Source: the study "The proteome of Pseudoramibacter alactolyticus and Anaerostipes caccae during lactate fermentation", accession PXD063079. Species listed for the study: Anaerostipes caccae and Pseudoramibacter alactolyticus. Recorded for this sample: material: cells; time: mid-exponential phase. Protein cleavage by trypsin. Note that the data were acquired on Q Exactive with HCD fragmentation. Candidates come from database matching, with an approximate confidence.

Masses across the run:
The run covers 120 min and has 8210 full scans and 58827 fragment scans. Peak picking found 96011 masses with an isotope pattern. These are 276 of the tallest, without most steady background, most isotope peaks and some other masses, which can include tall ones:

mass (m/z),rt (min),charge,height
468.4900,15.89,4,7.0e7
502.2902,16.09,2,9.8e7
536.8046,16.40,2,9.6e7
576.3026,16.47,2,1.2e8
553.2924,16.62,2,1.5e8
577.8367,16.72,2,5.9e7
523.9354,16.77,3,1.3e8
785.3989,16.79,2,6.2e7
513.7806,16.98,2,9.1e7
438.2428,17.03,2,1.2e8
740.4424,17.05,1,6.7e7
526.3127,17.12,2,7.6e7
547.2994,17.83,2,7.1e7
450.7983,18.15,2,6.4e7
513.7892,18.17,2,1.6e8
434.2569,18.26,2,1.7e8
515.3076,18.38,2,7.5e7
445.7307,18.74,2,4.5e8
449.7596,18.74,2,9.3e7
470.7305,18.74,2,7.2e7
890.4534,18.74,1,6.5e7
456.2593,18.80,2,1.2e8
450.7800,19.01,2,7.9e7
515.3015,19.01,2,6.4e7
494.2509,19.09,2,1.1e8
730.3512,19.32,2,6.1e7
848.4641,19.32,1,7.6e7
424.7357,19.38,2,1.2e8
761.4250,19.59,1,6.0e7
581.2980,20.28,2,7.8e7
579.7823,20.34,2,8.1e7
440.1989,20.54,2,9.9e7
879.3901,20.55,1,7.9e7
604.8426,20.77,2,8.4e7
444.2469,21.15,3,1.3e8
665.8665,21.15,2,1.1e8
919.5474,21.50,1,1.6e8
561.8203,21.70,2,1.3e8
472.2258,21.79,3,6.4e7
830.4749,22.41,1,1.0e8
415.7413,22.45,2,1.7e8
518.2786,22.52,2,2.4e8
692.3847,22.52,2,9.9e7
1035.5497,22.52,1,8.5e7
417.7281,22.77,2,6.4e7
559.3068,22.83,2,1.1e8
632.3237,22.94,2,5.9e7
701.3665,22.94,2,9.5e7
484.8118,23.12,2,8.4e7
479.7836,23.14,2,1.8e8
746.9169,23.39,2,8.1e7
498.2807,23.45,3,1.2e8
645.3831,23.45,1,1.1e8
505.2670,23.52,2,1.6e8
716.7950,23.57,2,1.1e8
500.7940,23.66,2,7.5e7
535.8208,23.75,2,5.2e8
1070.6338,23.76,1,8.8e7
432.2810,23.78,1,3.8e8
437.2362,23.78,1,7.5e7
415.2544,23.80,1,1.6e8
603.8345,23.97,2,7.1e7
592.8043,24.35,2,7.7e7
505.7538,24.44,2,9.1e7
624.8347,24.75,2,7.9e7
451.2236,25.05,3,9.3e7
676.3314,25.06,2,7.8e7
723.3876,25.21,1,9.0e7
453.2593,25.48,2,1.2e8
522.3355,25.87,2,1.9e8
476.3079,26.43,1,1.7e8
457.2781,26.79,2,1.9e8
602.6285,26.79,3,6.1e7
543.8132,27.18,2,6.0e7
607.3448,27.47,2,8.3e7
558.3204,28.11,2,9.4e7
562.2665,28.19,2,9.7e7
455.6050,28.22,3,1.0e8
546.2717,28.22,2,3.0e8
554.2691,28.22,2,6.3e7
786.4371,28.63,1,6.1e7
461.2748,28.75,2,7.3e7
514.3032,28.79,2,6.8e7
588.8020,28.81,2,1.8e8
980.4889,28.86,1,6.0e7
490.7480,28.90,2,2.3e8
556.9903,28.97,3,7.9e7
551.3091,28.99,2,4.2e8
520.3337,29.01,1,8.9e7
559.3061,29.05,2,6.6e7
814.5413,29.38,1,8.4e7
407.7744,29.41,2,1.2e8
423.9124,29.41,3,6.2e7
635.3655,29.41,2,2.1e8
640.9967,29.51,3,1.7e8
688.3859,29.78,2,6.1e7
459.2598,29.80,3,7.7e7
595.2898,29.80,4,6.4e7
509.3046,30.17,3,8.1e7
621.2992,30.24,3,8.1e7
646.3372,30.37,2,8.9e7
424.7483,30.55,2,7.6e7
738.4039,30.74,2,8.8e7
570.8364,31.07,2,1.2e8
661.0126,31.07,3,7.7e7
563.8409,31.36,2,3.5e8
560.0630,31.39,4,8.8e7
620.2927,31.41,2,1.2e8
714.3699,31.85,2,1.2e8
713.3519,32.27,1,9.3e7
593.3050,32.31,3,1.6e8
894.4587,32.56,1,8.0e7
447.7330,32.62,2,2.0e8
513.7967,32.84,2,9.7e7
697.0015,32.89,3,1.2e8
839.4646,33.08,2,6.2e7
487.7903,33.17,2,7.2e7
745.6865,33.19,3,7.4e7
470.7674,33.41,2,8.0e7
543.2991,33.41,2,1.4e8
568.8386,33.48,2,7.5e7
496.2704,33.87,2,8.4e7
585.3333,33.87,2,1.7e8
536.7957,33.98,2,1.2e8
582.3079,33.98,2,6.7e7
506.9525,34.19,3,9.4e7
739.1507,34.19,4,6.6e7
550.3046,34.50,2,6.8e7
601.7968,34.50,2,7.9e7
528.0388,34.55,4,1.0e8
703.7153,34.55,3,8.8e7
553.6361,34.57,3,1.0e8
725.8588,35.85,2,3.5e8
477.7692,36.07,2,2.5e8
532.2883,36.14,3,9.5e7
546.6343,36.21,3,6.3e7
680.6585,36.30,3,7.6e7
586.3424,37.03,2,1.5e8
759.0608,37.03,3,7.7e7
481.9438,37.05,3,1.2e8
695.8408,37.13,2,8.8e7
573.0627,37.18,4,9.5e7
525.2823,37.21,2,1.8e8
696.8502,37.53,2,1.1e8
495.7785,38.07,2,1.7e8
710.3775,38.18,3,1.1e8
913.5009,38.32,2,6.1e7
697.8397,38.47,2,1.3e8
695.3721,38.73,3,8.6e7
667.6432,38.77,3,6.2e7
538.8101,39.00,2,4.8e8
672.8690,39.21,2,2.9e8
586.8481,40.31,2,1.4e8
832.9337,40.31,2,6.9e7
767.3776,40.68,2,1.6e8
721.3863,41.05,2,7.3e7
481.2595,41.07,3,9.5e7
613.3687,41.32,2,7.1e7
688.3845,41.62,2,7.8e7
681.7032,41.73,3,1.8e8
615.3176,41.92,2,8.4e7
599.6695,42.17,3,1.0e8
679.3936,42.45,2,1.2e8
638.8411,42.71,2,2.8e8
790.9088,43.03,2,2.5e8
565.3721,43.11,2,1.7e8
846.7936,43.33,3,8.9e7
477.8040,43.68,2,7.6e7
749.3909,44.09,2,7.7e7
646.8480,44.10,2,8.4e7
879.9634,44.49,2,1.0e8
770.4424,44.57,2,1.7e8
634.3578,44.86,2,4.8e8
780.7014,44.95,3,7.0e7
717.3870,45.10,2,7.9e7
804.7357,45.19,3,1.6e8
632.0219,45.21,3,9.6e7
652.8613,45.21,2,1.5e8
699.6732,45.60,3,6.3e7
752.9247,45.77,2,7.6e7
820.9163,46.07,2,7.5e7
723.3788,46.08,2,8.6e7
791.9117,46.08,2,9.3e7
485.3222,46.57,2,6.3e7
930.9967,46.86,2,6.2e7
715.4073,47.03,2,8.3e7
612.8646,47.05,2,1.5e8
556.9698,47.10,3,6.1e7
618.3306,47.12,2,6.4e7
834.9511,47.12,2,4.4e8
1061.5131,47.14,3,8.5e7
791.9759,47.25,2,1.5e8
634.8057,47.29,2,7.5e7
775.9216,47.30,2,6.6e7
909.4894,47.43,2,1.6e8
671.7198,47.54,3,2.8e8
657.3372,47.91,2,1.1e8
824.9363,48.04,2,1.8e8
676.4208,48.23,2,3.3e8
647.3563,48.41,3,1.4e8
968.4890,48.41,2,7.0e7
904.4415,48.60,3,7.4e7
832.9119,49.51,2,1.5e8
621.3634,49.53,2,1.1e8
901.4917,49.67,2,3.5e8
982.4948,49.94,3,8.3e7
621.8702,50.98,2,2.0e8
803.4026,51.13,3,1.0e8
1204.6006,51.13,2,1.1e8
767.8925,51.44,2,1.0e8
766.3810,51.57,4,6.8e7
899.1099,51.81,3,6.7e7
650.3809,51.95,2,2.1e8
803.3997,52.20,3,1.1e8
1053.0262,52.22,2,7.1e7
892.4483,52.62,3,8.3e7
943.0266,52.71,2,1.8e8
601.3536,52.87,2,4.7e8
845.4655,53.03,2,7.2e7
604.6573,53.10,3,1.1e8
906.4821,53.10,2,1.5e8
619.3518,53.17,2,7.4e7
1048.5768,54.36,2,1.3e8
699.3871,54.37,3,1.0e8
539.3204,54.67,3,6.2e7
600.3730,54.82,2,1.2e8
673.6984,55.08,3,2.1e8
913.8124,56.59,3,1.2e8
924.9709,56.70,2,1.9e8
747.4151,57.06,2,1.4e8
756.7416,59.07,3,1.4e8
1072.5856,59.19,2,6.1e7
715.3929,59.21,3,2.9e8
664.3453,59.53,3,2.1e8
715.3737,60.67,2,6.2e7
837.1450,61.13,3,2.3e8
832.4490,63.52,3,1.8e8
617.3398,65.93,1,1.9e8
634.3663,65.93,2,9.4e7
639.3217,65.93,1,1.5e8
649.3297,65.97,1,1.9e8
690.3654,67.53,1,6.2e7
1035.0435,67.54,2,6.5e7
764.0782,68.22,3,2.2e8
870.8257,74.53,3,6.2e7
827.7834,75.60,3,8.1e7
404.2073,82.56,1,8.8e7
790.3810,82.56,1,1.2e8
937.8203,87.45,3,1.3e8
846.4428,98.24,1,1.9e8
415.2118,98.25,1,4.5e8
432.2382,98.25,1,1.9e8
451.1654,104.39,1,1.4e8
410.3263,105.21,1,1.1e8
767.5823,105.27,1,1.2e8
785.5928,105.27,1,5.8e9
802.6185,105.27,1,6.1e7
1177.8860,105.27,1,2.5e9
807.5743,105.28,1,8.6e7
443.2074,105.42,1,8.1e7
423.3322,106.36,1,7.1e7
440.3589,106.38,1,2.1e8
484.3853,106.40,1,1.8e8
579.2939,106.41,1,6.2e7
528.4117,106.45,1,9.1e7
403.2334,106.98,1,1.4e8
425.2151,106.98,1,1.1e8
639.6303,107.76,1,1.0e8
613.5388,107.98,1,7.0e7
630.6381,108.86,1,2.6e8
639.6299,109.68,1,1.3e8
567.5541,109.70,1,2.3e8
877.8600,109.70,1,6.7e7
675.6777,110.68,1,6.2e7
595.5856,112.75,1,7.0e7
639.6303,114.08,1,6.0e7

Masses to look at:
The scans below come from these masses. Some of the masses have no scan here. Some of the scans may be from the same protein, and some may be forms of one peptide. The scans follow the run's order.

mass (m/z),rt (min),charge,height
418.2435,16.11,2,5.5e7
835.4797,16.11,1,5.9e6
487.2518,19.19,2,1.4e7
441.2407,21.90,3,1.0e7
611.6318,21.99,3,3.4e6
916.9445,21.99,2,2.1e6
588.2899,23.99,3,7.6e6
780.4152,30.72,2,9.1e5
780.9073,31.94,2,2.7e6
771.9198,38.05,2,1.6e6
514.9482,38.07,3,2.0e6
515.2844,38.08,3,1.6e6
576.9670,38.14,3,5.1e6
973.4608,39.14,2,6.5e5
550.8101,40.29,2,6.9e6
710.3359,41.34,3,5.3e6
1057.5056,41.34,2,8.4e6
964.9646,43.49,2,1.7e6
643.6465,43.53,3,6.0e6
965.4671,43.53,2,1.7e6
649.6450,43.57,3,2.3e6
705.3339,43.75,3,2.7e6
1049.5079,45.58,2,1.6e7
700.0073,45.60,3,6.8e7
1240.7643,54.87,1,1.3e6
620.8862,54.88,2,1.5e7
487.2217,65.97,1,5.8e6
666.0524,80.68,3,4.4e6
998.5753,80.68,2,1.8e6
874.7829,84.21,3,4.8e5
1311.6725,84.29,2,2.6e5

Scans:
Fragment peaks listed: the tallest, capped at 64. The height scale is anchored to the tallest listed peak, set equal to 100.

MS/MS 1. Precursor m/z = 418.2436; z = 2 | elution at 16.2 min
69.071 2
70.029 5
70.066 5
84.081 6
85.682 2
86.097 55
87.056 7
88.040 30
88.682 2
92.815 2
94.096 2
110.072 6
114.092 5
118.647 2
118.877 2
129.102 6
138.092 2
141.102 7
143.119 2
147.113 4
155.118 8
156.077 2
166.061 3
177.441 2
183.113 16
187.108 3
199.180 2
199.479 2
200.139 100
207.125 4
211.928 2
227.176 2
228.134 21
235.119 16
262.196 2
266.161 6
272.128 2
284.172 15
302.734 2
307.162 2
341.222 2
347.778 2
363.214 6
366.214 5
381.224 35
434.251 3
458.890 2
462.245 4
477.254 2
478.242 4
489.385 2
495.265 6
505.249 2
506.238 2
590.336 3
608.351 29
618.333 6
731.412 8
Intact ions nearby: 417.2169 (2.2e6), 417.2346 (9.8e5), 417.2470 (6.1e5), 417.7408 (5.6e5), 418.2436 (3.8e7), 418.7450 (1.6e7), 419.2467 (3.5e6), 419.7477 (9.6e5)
Rank 1: NILNPHK (prob. 0.99)
Protein: Glycolate oxidase, subunit GlcD (ANACAC_01353, B0MCR1, Anaerostipes caccae)
What each peak is: 200.139 a2+, 86.097 L/I immonium, 381.224 y3+, 608.351 y5+, 228.134 b2+, 235.119 int. PH, 284.172 y2+, 87.056 a1+, 495.265 y4+, 266.161 y2-H2O+, 363.214 y3-H2O+, 84.081 K-NH3 immonium, 110.072 H immonium, 129.102 y1-H2O+, 70.066 P immonium, 207.125 int. PH-CO, 147.113 y1+, 478.242 y4-NH3+, 462.245 int. LNPH, 477.254 y4-H2O+, 199.180 int. IL-CO, 341.222 b3+, 227.176 int. IL

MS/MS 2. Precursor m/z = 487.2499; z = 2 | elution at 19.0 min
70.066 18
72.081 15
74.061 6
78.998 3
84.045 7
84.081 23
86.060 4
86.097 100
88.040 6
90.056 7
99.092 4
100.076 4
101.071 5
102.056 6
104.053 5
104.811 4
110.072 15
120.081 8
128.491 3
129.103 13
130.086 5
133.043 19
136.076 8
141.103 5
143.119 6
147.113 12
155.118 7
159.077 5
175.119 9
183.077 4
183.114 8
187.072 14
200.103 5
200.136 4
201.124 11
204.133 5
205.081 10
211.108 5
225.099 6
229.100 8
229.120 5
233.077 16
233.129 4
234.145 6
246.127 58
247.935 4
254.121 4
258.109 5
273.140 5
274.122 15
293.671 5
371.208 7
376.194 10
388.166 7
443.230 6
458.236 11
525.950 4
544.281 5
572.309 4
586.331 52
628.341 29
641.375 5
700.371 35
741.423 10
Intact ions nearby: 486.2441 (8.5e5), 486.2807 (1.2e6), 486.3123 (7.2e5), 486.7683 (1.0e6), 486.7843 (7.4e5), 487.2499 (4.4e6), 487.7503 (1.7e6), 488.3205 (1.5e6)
Rank 1: C[+57.0215]LNPISNR (prob. 0.90)
Protein: D-3-phosphoglycerate dehydrogenase (pdxB, B0MCE6, Anaerostipes caccae)
What each peak is: 86.097 L/I immonium, 246.127 a2+, 586.331 y5+, 700.371 y6+, 133.043 a1+, 70.066 P immonium, 274.122 b2+, 201.124 int. IS, 376.194 y3+, 175.119 y1+, 183.114 int. IS-H2O, 388.166 b3+, 293.671 y5++

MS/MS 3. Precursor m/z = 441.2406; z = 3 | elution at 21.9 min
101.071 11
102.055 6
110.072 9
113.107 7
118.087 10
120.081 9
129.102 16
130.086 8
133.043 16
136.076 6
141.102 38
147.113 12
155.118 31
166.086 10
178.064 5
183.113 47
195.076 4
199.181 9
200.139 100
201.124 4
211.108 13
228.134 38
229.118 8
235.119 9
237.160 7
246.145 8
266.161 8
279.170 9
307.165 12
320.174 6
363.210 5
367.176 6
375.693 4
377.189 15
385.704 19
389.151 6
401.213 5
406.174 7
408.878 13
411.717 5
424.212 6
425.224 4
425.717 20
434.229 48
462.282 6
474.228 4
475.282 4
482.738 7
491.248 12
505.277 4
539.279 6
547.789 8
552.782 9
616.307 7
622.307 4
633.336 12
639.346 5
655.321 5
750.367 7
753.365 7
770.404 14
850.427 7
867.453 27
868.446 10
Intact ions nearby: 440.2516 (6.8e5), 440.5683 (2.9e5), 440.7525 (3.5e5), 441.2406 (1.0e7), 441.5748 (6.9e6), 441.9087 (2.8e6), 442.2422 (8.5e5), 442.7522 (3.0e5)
Relative to scan 1, the neutral mass is about 486.23 Da heavier. The peaks in common include scan 1's b2+. Moved by the same mass: that scan's y1+ to 633.336 (y5+ here), y2+ to 770.404 (y6+ here), y3+ to 867.453 (y7+ here).
Rank 1: NILNPHKVC[+57.0215]QV (prob. 0.99)
Protein: Glycolate oxidase, subunit GlcD (ANACAC_01353, B0MCR1, Anaerostipes caccae)
What each peak is: 200.139 a2+, 434.229 y7++, 228.134 b2+, 867.453 y7+, 425.717 y7-NH3++, 385.704 y6++, 133.043 C(cam) immonium, 377.189 y6-NH3++, 770.404 y6+, 211.108 b2-NH3+, 633.336 y5+, 491.248 y8++, 101.071 Q immonium, 118.087 y1+, 110.072 H immonium, 235.119 int. PH, 266.161 int. HK, 246.145 y2+, 547.789 y9++, 229.118 y2-NH3+, 406.174 y3+, 482.738 y8-NH3++, 850.427 y7-NH3+, 616.307 y5-NH3+, 753.365 y6-NH3+, 750.367 int. PHKVC[+57.0215]Q, 539.279 y9-NH3++, 462.282 int. PHKV, 389.151 y3-NH3+

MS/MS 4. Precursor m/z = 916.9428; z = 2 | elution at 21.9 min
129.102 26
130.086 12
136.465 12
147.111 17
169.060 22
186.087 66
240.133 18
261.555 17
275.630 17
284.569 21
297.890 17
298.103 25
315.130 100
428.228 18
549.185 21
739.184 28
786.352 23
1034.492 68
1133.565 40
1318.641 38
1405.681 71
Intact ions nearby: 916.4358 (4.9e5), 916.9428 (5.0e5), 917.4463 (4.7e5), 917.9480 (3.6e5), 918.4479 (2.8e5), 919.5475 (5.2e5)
Rank 1: ANELSGQVSGEH[+15.9949]GIGYAK (prob. 0.30)
Protein: Glycolate oxidase, subunit GlcD (ANACAC_01353, B0MCR1, Anaerostipes caccae), if the peptide is right
What each peak is: 315.130 b3+, 1405.681 y14+, 1034.492 y10+, 186.087 b2+, 1133.565 y11+, 1318.641 y13+, 129.102 y1-H2O+, 298.103 b3-NH3+, 169.060 b2-NH3+, 147.111 y1+, 130.086 y1-NH3+

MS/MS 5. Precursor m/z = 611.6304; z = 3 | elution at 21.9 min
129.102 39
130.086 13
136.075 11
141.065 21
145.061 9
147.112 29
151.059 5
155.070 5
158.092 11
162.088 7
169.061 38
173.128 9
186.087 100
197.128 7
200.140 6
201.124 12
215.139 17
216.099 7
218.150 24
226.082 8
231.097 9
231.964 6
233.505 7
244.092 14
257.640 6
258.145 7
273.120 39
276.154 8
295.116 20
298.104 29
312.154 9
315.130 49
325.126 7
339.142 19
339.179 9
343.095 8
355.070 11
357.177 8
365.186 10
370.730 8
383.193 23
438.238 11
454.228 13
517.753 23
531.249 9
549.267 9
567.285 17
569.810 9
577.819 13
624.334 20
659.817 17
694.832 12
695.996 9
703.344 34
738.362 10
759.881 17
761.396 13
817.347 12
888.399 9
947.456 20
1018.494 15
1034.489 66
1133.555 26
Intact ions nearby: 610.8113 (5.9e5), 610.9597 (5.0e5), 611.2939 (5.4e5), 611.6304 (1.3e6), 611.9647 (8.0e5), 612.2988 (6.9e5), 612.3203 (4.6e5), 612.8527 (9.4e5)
Rank 1: none found

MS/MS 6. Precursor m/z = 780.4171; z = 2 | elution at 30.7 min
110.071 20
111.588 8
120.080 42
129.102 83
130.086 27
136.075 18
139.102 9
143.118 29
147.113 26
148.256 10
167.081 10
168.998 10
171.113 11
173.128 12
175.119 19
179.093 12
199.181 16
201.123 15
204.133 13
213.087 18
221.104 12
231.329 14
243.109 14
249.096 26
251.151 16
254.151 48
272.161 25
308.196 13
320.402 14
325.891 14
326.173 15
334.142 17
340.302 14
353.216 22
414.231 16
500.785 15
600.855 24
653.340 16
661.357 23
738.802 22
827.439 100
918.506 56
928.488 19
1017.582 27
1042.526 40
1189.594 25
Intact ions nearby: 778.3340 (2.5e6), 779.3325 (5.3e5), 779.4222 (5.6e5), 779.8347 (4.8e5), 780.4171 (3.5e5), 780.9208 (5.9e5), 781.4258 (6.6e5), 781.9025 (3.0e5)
Rank 1: GITVFNTPGANANGVK (prob. 0.90)
Protein: D-3-phosphoglycerate dehydrogenase (pdxB, B0MCE6, Anaerostipes caccae)
What each peak is: 827.439 y9+, 129.102 y1-H2O+, 254.151 b3-H2O+, 120.080 F immonium, 1042.526 y11+, 143.118 a2+, 130.086 y1-NH3+, 147.113 y1+, 1189.594 y12+, 272.161 b3+, 353.216 b4-H2O+, 928.488 y10+, 243.109 int. GAN, 171.113 b2+

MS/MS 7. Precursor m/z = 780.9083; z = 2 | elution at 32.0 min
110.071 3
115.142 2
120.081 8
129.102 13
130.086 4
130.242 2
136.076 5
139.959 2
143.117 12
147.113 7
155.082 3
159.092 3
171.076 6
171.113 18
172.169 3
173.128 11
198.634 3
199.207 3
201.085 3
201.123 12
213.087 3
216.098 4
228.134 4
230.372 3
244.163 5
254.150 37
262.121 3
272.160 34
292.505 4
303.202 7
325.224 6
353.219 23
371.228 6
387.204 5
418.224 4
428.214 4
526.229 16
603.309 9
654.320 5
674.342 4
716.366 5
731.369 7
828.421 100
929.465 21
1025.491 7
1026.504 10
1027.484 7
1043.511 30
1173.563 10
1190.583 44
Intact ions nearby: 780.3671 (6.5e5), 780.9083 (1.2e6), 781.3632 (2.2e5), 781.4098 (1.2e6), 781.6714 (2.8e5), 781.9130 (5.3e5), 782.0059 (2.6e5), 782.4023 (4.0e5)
Relative to scan 6, the neutral mass is about 0.98 Da heavier. The peaks in common include scan 6's b2+, b3+ and y1+. Moved by the same mass: scan 6's y9+ to 828.421, y10+ to 929.465, y11+ to 1043.511, y12+ to 1190.583.
Rank 1: GITVFNTPGANAN[+0.9840]GVK (prob. 0.95)
Protein: D-3-phosphoglycerate dehydrogenase (pdxB, B0MCE6, Anaerostipes caccae)
What each peak is: 828.421 y9+, 1190.583 y12+, 254.150 b3-H2O+, 272.160 b3+, 1043.511 y11+, 353.219 b4-H2O+, 929.465 y10+, 171.113 b2+, 129.102 y1-H2O+, 143.117 a2+, 201.123 int. TV, 173.128 int. TV-CO, 1173.563 y12-NH3+, 603.309 y6+, 120.081 F immonium, 731.369 y8+, 1025.491 y11-H2O+, 303.202 y3+, 147.113 y1+, 371.228 b4+, 716.366 b7-NH3+, 244.163 a3+, 674.342 y7+, 130.086 y1-NH3+, 216.098 int. NT, 155.082 int. PG, 262.121 int. FN

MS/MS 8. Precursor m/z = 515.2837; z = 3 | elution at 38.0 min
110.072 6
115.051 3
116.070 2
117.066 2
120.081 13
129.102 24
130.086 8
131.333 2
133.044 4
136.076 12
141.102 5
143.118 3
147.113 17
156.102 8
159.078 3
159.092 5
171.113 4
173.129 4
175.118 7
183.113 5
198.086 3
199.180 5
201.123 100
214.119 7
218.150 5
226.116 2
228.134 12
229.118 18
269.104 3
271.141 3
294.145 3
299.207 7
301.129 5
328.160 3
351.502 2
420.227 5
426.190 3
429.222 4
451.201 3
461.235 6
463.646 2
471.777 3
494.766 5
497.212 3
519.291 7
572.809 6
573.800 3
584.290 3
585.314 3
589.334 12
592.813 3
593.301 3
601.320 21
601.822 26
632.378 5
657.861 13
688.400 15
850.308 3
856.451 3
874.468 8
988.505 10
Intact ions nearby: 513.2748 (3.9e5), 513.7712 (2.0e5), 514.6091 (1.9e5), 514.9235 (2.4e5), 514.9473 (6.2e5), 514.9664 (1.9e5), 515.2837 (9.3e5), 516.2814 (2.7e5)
Rank 1: DIIGGVNWVKENAK at M+1 (prob. 0.99)
Protein: D-3-phosphoglycerate dehydrogenase (pdxB, B0MCE6, Anaerostipes caccae)
What each peak is: 201.123 a2+, 601.822 y11++ M+1, 129.102 y1-H2O+, 601.320 y11++, 229.118 b2+, 147.113 y1+, 688.400 y6+, 657.861 y12++, 589.334 y5+, 228.134 int. IGG, 130.086 y1-NH3+, 214.119 int. VN, 461.235 y4+, 572.809 y10++, 218.150 y2+, 159.092 W immonium, 301.129 int. NW, 494.766 y8++, 171.113 int. IG, 143.118 int. IG-CO, 328.160 int. GGVN, 271.141 int. GVN, 115.051 int. GG

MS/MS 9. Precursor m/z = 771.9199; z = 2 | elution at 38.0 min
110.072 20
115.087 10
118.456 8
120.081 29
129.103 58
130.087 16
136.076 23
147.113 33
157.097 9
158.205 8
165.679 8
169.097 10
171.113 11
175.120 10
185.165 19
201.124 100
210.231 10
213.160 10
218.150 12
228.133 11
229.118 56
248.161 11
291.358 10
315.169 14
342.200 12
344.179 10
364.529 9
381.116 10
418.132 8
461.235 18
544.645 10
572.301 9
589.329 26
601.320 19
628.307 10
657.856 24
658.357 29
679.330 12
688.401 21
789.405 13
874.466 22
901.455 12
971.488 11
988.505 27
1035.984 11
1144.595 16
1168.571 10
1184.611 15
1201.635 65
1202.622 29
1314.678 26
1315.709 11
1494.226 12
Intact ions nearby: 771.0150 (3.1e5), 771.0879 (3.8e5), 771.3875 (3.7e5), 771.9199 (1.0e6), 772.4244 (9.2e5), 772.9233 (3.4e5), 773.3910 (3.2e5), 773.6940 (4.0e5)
Rank 1: DIIGGVNWVKENAK (prob. 0.99)
Protein: D-3-phosphoglycerate dehydrogenase (pdxB, B0MCE6, Anaerostipes caccae)
What each peak is: 201.124 a2+, 1201.635 y11+, 129.103 y1-H2O+, 229.118 b2+, 147.113 y1+, 658.357 y12++ M+1, 988.505 y8+, 589.329 y5+, 657.856 y12++, 874.466 y7+, 688.401 y6+, 601.320 y11++, 461.235 y4+, 130.087 y1-NH3+, 1144.595 y10+, 1184.611 y11-NH3+, 315.169 y3-NH3+, 342.200 b3+, 218.150 y2+, 228.133 int. IGG, 971.488 y8-NH3+, 171.113 int. IG, 572.301 y5-NH3+, 157.097 int. GV

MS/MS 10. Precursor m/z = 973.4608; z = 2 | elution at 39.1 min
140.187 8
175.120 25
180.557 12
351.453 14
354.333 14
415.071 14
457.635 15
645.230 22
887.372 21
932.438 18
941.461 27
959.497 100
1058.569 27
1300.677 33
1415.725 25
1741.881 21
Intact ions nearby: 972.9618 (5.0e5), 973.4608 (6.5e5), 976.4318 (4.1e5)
Rank 1: SASM[+15.9949]HDLEVPDSMLAVAR at M+1 (prob. 0.75) or SASMH[+15.9949]DLEVPDSMLAVAR at M+1 (prob. 0.15)
Protein: D-3-phosphoglycerate dehydrogenase (pdxB, B0MCE6, Anaerostipes caccae)
What each peak is for the leading candidate: 959.497 y9+, 1300.677 y12+, 1058.569 y10+, 1415.725 y13+, 175.120 y1+, 645.230 b6+, 887.372 b8+

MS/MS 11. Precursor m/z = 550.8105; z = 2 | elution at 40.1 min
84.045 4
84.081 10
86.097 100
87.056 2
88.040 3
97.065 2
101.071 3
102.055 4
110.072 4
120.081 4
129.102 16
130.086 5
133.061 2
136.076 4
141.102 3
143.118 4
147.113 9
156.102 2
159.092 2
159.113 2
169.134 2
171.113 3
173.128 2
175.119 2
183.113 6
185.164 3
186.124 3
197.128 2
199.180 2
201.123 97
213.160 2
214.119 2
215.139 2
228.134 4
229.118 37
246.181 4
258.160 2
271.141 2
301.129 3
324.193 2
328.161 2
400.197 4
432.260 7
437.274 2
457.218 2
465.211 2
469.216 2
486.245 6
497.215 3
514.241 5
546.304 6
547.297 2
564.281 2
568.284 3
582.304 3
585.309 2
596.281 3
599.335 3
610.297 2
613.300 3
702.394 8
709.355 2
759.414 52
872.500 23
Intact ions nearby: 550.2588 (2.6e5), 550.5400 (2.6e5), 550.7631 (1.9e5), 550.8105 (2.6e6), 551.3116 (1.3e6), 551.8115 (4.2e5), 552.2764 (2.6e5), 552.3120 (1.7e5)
Relative to scan 9, the neutral mass is about 442.22 Da lighter. Recurring here: scan 9's b2+ and y1+. Moved by the same mass: scan 9's y6+ to 246.181 (y2+ here), y11+ to 759.414 (y7+ here).
Rank 1: DIIGGVNWVK (prob. 0.99)
Protein: D-3-phosphoglycerate dehydrogenase (pdxB, B0MCE6, Anaerostipes caccae)
What each peak is: 86.097 L/I immonium, 201.123 a2+, 759.414 y7+, 229.118 b2+, 872.500 y8+, 129.102 y1-H2O+, 84.081 K-NH3 immonium, 147.113 y1+, 702.394 y6+, 432.260 y3+, 546.304 y4+, 130.086 y1-NH3+, 246.181 y2+, 143.118 int. IG-CO, 400.197 int. VNW, 228.134 int. IGG, 301.129 int. NW, 88.040 a1+, 171.113 int. IG, 186.124 int. VN-CO, 328.161 int. GGVN, 457.218 int. GVNW, 214.119 int. VN, 271.141 int. GVN, 87.056 N immonium, 324.193 b3-H2O+, 159.092 W immonium

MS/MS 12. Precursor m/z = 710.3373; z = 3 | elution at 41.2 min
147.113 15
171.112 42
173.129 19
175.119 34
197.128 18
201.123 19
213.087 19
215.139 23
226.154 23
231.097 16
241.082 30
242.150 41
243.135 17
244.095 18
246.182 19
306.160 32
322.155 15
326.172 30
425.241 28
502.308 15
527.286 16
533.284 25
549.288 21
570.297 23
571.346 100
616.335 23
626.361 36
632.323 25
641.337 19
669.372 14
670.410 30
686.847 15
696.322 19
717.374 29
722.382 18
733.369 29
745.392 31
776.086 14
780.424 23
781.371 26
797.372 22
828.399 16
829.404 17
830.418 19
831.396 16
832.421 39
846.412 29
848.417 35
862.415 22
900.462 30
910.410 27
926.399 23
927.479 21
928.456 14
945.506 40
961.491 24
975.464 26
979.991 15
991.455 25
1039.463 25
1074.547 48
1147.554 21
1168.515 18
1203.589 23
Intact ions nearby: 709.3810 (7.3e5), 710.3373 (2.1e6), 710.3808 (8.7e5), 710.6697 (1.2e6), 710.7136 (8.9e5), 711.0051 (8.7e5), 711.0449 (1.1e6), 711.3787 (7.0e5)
Rank 1: KPYLNESLEEETM[+15.9949]NIM[+15.9949]R (prob. 0.99)
Protein: Glycolate oxidase, subunit GlcD (ANACAC_01353, B0MCR1, Anaerostipes caccae)
What each peak is: 1074.547 b9+, 945.506 b8+, 832.421 b7+, 175.119 y1+, 745.392 b6+, 733.369 y6-CH4SO+, 991.455 y8-CH4SO+, 632.323 y5-CH4SO+, 616.335 b5+, 926.399 y7+, 226.154 b2+, 1203.589 b10+, 797.372 y6+, 862.415 y7-CH4SO+, 549.288 y4+, 927.479 b8-H2O+, 696.322 y5+, 502.308 b4+, 322.155 y2+

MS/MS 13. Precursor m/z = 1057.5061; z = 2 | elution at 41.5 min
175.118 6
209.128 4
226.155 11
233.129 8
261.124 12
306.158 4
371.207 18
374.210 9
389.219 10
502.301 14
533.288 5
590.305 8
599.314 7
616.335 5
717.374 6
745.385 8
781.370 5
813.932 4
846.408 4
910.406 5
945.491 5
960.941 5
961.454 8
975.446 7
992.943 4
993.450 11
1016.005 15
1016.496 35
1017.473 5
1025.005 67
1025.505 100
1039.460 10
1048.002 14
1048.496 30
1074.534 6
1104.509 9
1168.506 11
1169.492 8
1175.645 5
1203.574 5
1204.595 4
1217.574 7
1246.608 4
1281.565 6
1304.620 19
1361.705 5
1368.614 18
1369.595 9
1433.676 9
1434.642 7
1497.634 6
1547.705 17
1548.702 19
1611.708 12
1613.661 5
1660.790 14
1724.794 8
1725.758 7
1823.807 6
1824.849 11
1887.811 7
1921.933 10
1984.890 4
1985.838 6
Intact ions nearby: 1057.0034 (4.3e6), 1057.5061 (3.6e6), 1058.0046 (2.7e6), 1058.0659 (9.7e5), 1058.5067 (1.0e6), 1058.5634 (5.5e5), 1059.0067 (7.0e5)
Rank 1: KPYLNESLEEETM[+15.9949]NIMR at M+1 (prob. 0.98)
Protein: Glycolate oxidase, subunit GlcD (ANACAC_01353, B0MCR1, Anaerostipes caccae)
What each peak is: 1048.496 p-NH3++, 1368.614 y11+, 371.207 b3-H2O+, 1048.002 p-H2O++, 502.301 b4+, 1611.708 y13+, 993.450 y16++ M+1, 1168.506 y9+, 226.155 b2+, 1039.460 y8+, 389.219 b3+, 1433.676 b12+, 1724.794 y14+, 745.385 b6+, 1217.574 y10-CH4SO+, 975.446 y8-CH4SO+, 1887.811 y15+, 599.314 b5-NH3+, 1497.634 y12+, 1074.534 b9+, 175.118 y1+, 1281.565 y10+, 616.335 b5+, 960.941 b16-H2O++, 533.288 y4+, 910.406 y7+, 945.491 b8+, 781.370 y6+, 1203.574 b10+, 846.408 y7-CH4SO+, 209.128 b2-NH3+, 992.943 y16++, 306.158 y2+, 1984.890 y16+

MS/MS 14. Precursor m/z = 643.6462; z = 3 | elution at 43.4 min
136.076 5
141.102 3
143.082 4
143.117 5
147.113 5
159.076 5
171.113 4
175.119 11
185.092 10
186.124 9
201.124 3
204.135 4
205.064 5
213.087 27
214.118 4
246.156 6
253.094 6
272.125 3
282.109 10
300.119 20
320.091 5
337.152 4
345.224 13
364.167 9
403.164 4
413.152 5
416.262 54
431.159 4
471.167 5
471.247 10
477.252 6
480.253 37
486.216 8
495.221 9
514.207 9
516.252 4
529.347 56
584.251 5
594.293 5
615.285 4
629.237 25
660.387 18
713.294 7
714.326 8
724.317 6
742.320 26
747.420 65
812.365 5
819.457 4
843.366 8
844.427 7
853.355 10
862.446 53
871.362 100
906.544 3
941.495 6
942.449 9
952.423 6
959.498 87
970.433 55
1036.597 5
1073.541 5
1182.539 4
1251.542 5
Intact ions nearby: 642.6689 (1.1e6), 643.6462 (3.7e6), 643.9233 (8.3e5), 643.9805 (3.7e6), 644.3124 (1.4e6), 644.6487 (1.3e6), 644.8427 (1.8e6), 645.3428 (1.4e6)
Rank 1: SASMHDLEVPDSMLAVAR (prob. 0.99)
Protein: D-3-phosphoglycerate dehydrogenase (pdxB, B0MCE6, Anaerostipes caccae)
What each peak is: 871.362 b8+, 959.498 y9+, 747.420 y7+, 529.347 y5+, 970.433 b9+, 416.262 y4+, 862.446 y8+, 480.253 y9++, 213.087 int. PD, 742.320 b7+, 629.237 b6+, 300.119 int. PDS, 660.387 y6+, 345.224 y3+, 175.119 y1+, 282.109 int. PDS-H2O, 853.355 b8-H2O+, 185.092 int. PD-CO, 471.247 y9-H2O++, 514.207 b5+, 495.221 int. HDLE, 843.366 a8+, 714.326 a7+, 486.216 a5+, 844.427 y8-H2O+, 952.423 b9-H2O+, 941.495 y9-H2O+, 246.156 y2+, 253.094 int. HD, 471.167 int. SMHD, 159.076 b2+, 1251.542 b12-H2O+, 143.117 int. AV-CO, 615.285 int. PDSMLA, 171.113 int. AV, 431.159 int. PDSM

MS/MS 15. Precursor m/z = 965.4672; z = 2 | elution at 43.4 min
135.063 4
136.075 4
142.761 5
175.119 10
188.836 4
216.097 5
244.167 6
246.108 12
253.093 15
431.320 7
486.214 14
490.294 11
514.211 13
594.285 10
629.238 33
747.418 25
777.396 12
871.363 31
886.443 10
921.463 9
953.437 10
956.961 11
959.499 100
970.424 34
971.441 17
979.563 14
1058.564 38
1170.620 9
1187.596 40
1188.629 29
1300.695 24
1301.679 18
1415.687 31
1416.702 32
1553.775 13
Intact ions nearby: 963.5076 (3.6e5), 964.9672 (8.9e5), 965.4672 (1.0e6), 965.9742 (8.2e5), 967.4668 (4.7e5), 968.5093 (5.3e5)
Rank 1: SASMHDLEVPDSMLAVAR at M+1 (prob. 0.99)
Protein: D-3-phosphoglycerate dehydrogenase (pdxB, B0MCE6, Anaerostipes caccae)
What each peak is: 959.499 y9+, 1187.596 y11+, 1058.564 y10+, 970.424 b9+, 629.238 b6+, 871.363 b8+, 747.418 y7+, 1300.695 y12+, 253.093 int. HD, 486.214 a5+, 514.211 b5+, 246.108 b3+, 175.119 y1+, 921.463 y17++

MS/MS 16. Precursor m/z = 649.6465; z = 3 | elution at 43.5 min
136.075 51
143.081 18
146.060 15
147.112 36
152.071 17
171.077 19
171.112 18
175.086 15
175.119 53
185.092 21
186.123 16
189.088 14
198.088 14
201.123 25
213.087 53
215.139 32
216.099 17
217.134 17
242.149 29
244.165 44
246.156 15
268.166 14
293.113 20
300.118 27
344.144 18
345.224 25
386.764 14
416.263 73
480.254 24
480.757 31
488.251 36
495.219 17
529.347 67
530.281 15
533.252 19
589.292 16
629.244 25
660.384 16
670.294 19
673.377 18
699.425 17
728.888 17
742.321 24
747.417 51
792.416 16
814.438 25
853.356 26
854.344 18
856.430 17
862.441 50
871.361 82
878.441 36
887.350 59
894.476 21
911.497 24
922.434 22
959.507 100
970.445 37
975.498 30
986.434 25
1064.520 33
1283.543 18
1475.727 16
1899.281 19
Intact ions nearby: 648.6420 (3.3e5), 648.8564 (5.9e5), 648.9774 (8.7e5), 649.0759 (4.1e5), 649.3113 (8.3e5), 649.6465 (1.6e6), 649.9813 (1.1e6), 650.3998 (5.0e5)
Rank 1: SASMHDLEVP[+15.9949]DSMLAVAR at M+2 (prob. 0.98)
Protein: D-3-phosphoglycerate dehydrogenase (pdxB, B0MCE6, Anaerostipes caccae)
What each peak is: 871.361 b8+, 416.263 y4+, 529.347 y5+, 175.119 y1+, 747.417 y7+, 862.441 y8+, 970.445 b9+, 488.251 y9++, 975.498 y9+, 242.149 int. AVA, 853.356 b8-H2O+, 629.244 b6+, 345.224 y3+, 742.321 b7+, 495.219 int. HDLE, 660.384 y6+, 246.156 y2+

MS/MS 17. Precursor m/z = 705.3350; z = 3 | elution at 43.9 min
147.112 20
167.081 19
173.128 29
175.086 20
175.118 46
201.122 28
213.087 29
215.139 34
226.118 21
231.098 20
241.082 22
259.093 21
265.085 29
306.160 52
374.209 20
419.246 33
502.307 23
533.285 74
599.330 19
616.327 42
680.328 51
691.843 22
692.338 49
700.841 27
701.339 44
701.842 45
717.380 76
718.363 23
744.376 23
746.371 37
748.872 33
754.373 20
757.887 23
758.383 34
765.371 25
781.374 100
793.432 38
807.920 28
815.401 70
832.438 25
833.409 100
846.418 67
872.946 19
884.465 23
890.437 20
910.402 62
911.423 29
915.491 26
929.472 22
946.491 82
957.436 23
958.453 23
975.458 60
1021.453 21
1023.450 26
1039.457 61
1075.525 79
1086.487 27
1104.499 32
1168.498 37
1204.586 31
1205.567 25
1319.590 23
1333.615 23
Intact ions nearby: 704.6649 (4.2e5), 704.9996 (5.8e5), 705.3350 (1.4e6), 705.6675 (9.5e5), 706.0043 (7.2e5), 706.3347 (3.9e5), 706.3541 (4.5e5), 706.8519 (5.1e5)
Rank 1: KPYLN[+0.9840]ESLEEETM[+15.9949]NIMR (prob. 0.90)
Protein: Glycolate oxidase, subunit GlcD (ANACAC_01353, B0MCR1, Anaerostipes caccae)
What each peak is: 833.409 b7+, 781.374 y6+, 946.491 b8+, 1075.525 b9+, 533.285 y4+, 815.401 b7-H2O+, 846.418 y7-CH4SO+, 910.402 y7+, 1039.457 y8+, 975.458 y8-CH4SO+, 306.160 y2+, 680.328 y5+, 175.118 y1+, 616.327 y5-CH4SO+, 746.371 b6+, 1168.498 y9+, 419.246 y3+, 1104.499 y9-CH4SO+, 1204.586 b10+, 213.087 int. ET-H2O, 173.128 int. SL-CO, 201.122 int. SL, 1333.615 b11+, 502.307 b4+, 241.082 int. EE-H2O, 929.472 b8-NH3+, 259.093 int. EE, 1021.453 y8-H2O+, 374.209 int. PYL, 231.098 int. ET, 599.330 b5-H2O+

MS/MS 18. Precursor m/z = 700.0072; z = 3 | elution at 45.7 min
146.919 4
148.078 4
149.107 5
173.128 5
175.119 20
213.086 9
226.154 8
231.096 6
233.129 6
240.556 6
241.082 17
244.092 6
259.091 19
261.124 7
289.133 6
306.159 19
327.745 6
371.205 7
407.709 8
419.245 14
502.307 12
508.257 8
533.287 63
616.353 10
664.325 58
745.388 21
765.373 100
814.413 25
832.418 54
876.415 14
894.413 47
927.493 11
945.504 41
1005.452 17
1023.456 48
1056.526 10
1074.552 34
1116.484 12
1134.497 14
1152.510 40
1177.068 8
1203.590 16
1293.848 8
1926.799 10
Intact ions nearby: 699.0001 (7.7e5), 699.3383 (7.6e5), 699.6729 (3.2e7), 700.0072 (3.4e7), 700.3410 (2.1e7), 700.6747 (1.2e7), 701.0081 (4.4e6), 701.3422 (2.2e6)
Rank 1: KPYLNESLEEETMNIMR at M+1 (prob. 0.99)
Protein: Glycolate oxidase, subunit GlcD (ANACAC_01353, B0MCR1, Anaerostipes caccae)
What each peak is: 765.373 y6+, 533.287 y4+, 664.325 y5+, 832.418 b7+, 1023.456 y8+, 894.413 y7+, 945.504 b8+, 1152.510 y9+, 1074.552 b9+, 814.413 b7-H2O+, 745.388 b6+, 175.119 y1+, 306.159 y2+, 259.091 int. EE, 1005.452 y8-H2O+, 241.082 int. EE-H2O, 1203.590 b10+, 1134.497 y9-H2O+, 876.415 y7-H2O+, 419.245 y3+, 502.307 b4+, 927.493 b8-H2O+, 616.353 b5+, 1056.526 b9-H2O+, 213.086 int. ET-H2O, 226.154 b2+, 407.709 b7-H2O++, 371.205 b3-H2O+, 261.124 int. PY, 289.133 y2-NH3+, 231.096 int. ET, 233.129 int. PY-CO, 244.092 int. NE

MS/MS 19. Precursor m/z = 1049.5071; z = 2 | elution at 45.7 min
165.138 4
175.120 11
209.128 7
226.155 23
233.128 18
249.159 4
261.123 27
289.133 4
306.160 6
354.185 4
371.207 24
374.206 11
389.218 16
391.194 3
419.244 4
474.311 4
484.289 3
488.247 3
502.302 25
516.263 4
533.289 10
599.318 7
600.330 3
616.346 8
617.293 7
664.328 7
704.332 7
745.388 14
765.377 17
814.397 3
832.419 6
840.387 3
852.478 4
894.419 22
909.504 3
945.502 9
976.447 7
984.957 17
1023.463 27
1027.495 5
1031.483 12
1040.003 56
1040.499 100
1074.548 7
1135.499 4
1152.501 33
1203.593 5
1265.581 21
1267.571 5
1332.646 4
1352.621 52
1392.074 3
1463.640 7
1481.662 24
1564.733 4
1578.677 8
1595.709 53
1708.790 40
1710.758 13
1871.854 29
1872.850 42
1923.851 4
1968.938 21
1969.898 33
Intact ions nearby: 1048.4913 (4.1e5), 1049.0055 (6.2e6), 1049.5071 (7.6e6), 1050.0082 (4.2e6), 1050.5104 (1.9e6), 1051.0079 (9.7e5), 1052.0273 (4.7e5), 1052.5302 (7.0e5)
Rank 1: KPYLNESLEEETMNIMR at M+1 (prob. 0.99)
Protein: Glycolate oxidase, subunit GlcD (ANACAC_01353, B0MCR1, Anaerostipes caccae)
What each peak is: 1040.499 p-NH3++, 1040.003 p-H2O++, 1595.709 y13+, 1352.621 y11+, 1872.850 y15+ M+1, 1708.790 y14+, 1152.501 y9+, 1871.854 y15+, 1023.463 y8+, 261.123 int. PY, 502.302 b4+, 371.207 b3-H2O+, 1481.662 y12+, 226.155 b2+, 894.419 y7+, 1265.581 y10+, 233.128 int. PY-CO, 765.377 y6+, 984.957 y16++, 389.218 b3+, 745.388 b6+, 374.206 int. PYL, 175.120 y1+, 533.289 y4+, 945.502 b8+, 1578.677 y13-NH3+, 616.346 b5+, 1074.548 b9+, 1463.640 y12-H2O+, 209.128 b2-NH3+, 664.328 y5+, 976.447 y16-NH3++, 617.293 int. PYLNE, 599.318 b5-NH3+, 306.160 y2+, 832.419 b7+, 1203.593 b10+, 289.133 y2-NH3+, 516.263 y4-NH3+, 1564.733 b13+, 474.311 a4+, 419.244 y3+, 1332.646 b11+, 488.247 int. PYLN, 484.289 b4-H2O+

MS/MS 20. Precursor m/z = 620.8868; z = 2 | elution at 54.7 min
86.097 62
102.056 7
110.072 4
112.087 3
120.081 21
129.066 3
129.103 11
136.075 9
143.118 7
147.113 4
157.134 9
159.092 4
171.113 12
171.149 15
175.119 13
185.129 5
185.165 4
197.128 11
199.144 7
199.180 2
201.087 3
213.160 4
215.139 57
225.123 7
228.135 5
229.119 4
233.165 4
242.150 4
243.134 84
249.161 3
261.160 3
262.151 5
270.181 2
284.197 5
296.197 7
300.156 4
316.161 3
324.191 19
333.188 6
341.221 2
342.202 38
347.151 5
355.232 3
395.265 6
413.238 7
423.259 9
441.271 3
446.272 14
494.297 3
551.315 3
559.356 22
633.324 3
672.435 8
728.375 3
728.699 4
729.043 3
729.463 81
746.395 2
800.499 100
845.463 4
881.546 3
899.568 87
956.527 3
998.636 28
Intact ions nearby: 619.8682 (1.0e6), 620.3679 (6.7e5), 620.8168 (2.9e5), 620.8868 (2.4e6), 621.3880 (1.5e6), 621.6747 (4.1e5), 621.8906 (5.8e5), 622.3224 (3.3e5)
Rank 1: ELVVAGLLLASR (prob. 0.99)
Protein: D-3-phosphoglycerate dehydrogenase (pdxB, B0MCE6, Anaerostipes caccae)
What each peak is: 800.499 y8+, 899.568 y9+, 243.134 b2+, 729.463 y7+, 86.097 L/I immonium, 215.139 a2+, 342.202 b3+, 998.636 y10+, 559.356 y5+, 324.191 b3-H2O+, 171.149 int. VV-CO, 446.272 y4+, 175.119 y1+, 171.113 int. VA, 157.134 int. LA-CO, 423.259 b4-H2O+, 672.435 y6+, 102.056 a1+, 199.144 int. VV, 225.123 b2-H2O+, 143.118 int. VA-CO, 333.188 y3+, 185.129 int. LA, 284.197 int. GLL, 228.135 int. VAG, 262.151 y2+, 185.165 int. LV-CO, 242.150 int. AGL, 213.160 int. LV, 551.315 b6-H2O+, 441.271 b4+, 129.066 int. AG, 355.232 int. AGLL, 112.087 R-NH3 immonium, 494.297 b5-H2O+, 316.161 y3-NH3+, 341.221 int. VAGL, 270.181 int. VVA

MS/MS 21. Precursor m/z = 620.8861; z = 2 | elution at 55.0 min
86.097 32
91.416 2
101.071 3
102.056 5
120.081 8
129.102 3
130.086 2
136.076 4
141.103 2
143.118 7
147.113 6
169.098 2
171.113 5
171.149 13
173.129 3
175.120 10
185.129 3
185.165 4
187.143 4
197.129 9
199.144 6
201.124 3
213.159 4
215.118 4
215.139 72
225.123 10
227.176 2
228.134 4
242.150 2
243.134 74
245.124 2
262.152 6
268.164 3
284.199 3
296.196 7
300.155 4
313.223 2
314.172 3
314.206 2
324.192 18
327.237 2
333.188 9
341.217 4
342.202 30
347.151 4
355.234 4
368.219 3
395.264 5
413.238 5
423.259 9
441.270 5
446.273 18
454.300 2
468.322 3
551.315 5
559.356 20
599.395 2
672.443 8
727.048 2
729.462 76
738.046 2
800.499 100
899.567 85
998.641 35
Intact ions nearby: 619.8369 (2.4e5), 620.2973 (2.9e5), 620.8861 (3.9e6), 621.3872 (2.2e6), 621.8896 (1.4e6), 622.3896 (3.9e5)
The same precursor as scan 20 and at about the same time. Shared peaks include that scan's y3+, y4+, y5+, y6+, y7+, y8+, y9+ and y10+.
Rank 1: ELVVAGLLLASR (prob. 0.99)
Protein: D-3-phosphoglycerate dehydrogenase (pdxB, B0MCE6, Anaerostipes caccae)
What each peak is: 800.499 y8+, 899.567 y9+, 729.462 y7+, 243.134 b2+, 215.139 a2+, 998.641 y10+, 86.097 L/I immonium, 342.202 b3+, 559.356 y5+, 324.192 b3-H2O+, 446.273 y4+, 171.149 int. VV-CO, 225.123 b2-H2O+, 175.120 y1+, 333.188 y3+, 423.259 b4-H2O+, 672.443 y6+, 143.118 int. VA-CO, 262.152 y2+, 199.144 int. VV, 171.113 int. VA, 441.270 b4+, 102.056 a1+, 551.315 b6-H2O+, 355.234 int. AGLL, 228.134 int. VAG, 213.159 int. LV, 185.165 int. LV-CO, 341.217 int. VAGL, 284.199 int. GLL, 185.129 int. LA, 245.124 y2-NH3+, 242.150 int. AGL, 227.176 int. LL, 314.206 a3+

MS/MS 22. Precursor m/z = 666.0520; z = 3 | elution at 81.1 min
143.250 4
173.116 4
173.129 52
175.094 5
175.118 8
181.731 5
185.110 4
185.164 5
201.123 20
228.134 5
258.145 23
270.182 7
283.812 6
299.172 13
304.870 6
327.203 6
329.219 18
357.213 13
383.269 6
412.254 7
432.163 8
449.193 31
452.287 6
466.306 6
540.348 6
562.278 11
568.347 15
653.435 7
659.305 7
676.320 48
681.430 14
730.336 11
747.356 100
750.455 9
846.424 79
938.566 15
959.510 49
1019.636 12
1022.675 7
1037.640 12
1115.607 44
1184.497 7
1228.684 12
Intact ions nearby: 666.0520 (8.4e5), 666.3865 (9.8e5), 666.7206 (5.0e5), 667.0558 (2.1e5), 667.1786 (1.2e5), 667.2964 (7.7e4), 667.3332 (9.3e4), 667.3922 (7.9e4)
Rank 1: SIGVIGLGAIGVLVANIC[+57.0215]NR (prob. 0.99)
Protein: D-3-phosphoglycerate dehydrogenase (pdxB, B0MCE6, Anaerostipes caccae)
What each peak is: 747.356 y6+, 846.424 y7+, 173.129 a2+, 959.510 y8+, 676.320 y5+, 1115.607 y10+, 449.193 y3+, 258.145 b3+, 201.123 b2+, 329.219 a4+, 938.566 b11+, 299.172 int. ANI, 357.213 b4+, 1037.640 b12+, 1228.684 y11+, 562.278 y4+, 730.336 y6-NH3+, 750.455 b9-H2O+, 432.163 y3-NH3+, 175.118 y1+, 270.182 int. IGV, 452.287 b5-H2O+, 327.203 int. GVIG, 228.134 int. NI

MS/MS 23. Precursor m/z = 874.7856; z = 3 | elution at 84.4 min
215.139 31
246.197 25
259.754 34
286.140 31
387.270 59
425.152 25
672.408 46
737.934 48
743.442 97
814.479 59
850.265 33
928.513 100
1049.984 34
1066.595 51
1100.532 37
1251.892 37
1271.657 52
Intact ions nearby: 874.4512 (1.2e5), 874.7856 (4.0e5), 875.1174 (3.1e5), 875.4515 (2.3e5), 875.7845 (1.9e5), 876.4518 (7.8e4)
Rank 1: GLDLFTSEFEVIDDLNAADAVLVR (prob. 0.90)
Protein: D-3-phosphoglycerate dehydrogenase (pdxB, B0MCE6, Anaerostipes caccae)
What each peak is: 928.513 y9+, 743.442 y7+, 387.270 y3+, 814.479 y8+, 1271.657 y12+, 672.408 y6+, 286.140 b3+

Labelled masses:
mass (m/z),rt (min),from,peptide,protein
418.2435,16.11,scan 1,NILNPHK,"Glycolate oxidase, subunit GlcD (B0MCR1)"
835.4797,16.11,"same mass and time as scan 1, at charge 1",NILNPHK,"Glycolate oxidase, subunit GlcD (B0MCR1)"
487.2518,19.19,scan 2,C[+57.0215]LNPISNR,pdxB
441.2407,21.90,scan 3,NILNPHKVC[+57.0215]QV,"Glycolate oxidase, subunit GlcD (B0MCR1)"
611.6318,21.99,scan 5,unassigned,-
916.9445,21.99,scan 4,ANELSGQVSGEH[+15.9949]GIGYAK (only a guess),"Glycolate oxidase, subunit GlcD (B0MCR1), if the peptide is right"
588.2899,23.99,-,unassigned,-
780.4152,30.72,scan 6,GITVFNTPGANANGVK,pdxB
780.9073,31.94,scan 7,GITVFNTPGANAN[+0.9840]GVK,pdxB
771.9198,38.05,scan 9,DIIGGVNWVKENAK,pdxB
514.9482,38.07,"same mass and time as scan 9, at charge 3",DIIGGVNWVKENAK,pdxB
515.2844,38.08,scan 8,DIIGGVNWVKENAK at M+1,pdxB
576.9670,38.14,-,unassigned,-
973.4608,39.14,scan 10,SASM[+15.9949]HDLEVPDSMLAVAR at M+1 (site uncertain),pdxB
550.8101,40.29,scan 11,DIIGGVNWVK,pdxB
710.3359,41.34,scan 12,KPYLNESLEEETM[+15.9949]NIM[+15.9949]R,"Glycolate oxidase, subunit GlcD (B0MCR1)"
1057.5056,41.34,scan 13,KPYLNESLEEETM[+15.9949]NIMR at M+1,"Glycolate oxidase, subunit GlcD (B0MCR1)"
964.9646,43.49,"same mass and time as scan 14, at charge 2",SASMHDLEVPDSMLAVAR,pdxB
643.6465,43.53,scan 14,SASMHDLEVPDSMLAVAR,pdxB
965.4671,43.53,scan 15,SASMHDLEVPDSMLAVAR at M+1,pdxB
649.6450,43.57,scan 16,SASMHDLEVP[+15.9949]DSMLAVAR at M+2,pdxB
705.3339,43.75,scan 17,KPYLN[+0.9840]ESLEEETM[+15.9949]NIMR,"Glycolate oxidase, subunit GlcD (B0MCR1)"
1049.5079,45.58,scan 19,KPYLNESLEEETMNIMR at M+1,"Glycolate oxidase, subunit GlcD (B0MCR1)"
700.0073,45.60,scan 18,KPYLNESLEEETMNIMR at M+1,"Glycolate oxidase, subunit GlcD (B0MCR1)"
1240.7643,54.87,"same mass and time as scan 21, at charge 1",ELVVAGLLLASR,pdxB
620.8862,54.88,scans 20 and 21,ELVVAGLLLASR,pdxB
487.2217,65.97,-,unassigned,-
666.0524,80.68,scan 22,SIGVIGLGAIGVLVANIC[+57.0215]NR,pdxB
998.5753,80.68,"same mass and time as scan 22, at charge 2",SIGVIGLGAIGVLVANIC[+57.0215]NR,pdxB
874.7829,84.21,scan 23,GLDLFTSEFEVIDDLNAADAVLVR,pdxB
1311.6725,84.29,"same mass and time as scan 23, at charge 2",GLDLFTSEFEVIDDLNAADAVLVR,pdxB

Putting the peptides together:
- Scans 1, 3, 12, 13, 17, 18 and 19: 3 peptides of Glycolate oxidase, subunit GlcD (ANACAC_01353, B0MCR1, Anaerostipes caccae). These scans cover residues 431-447 and 457-467 of its 467 residues. Scan 4 may belong here too.
- Scans 2, 6, 7, 8, 9, 10, 11, 14, 15, 16, 20, 21, 22 and 23: 8 peptides of D-3-phosphoglycerate dehydrogenase (pdxB, B0MCE6, Anaerostipes caccae). These scans cover residues 6-55, 72-113 and 137-156 of its 386 residues.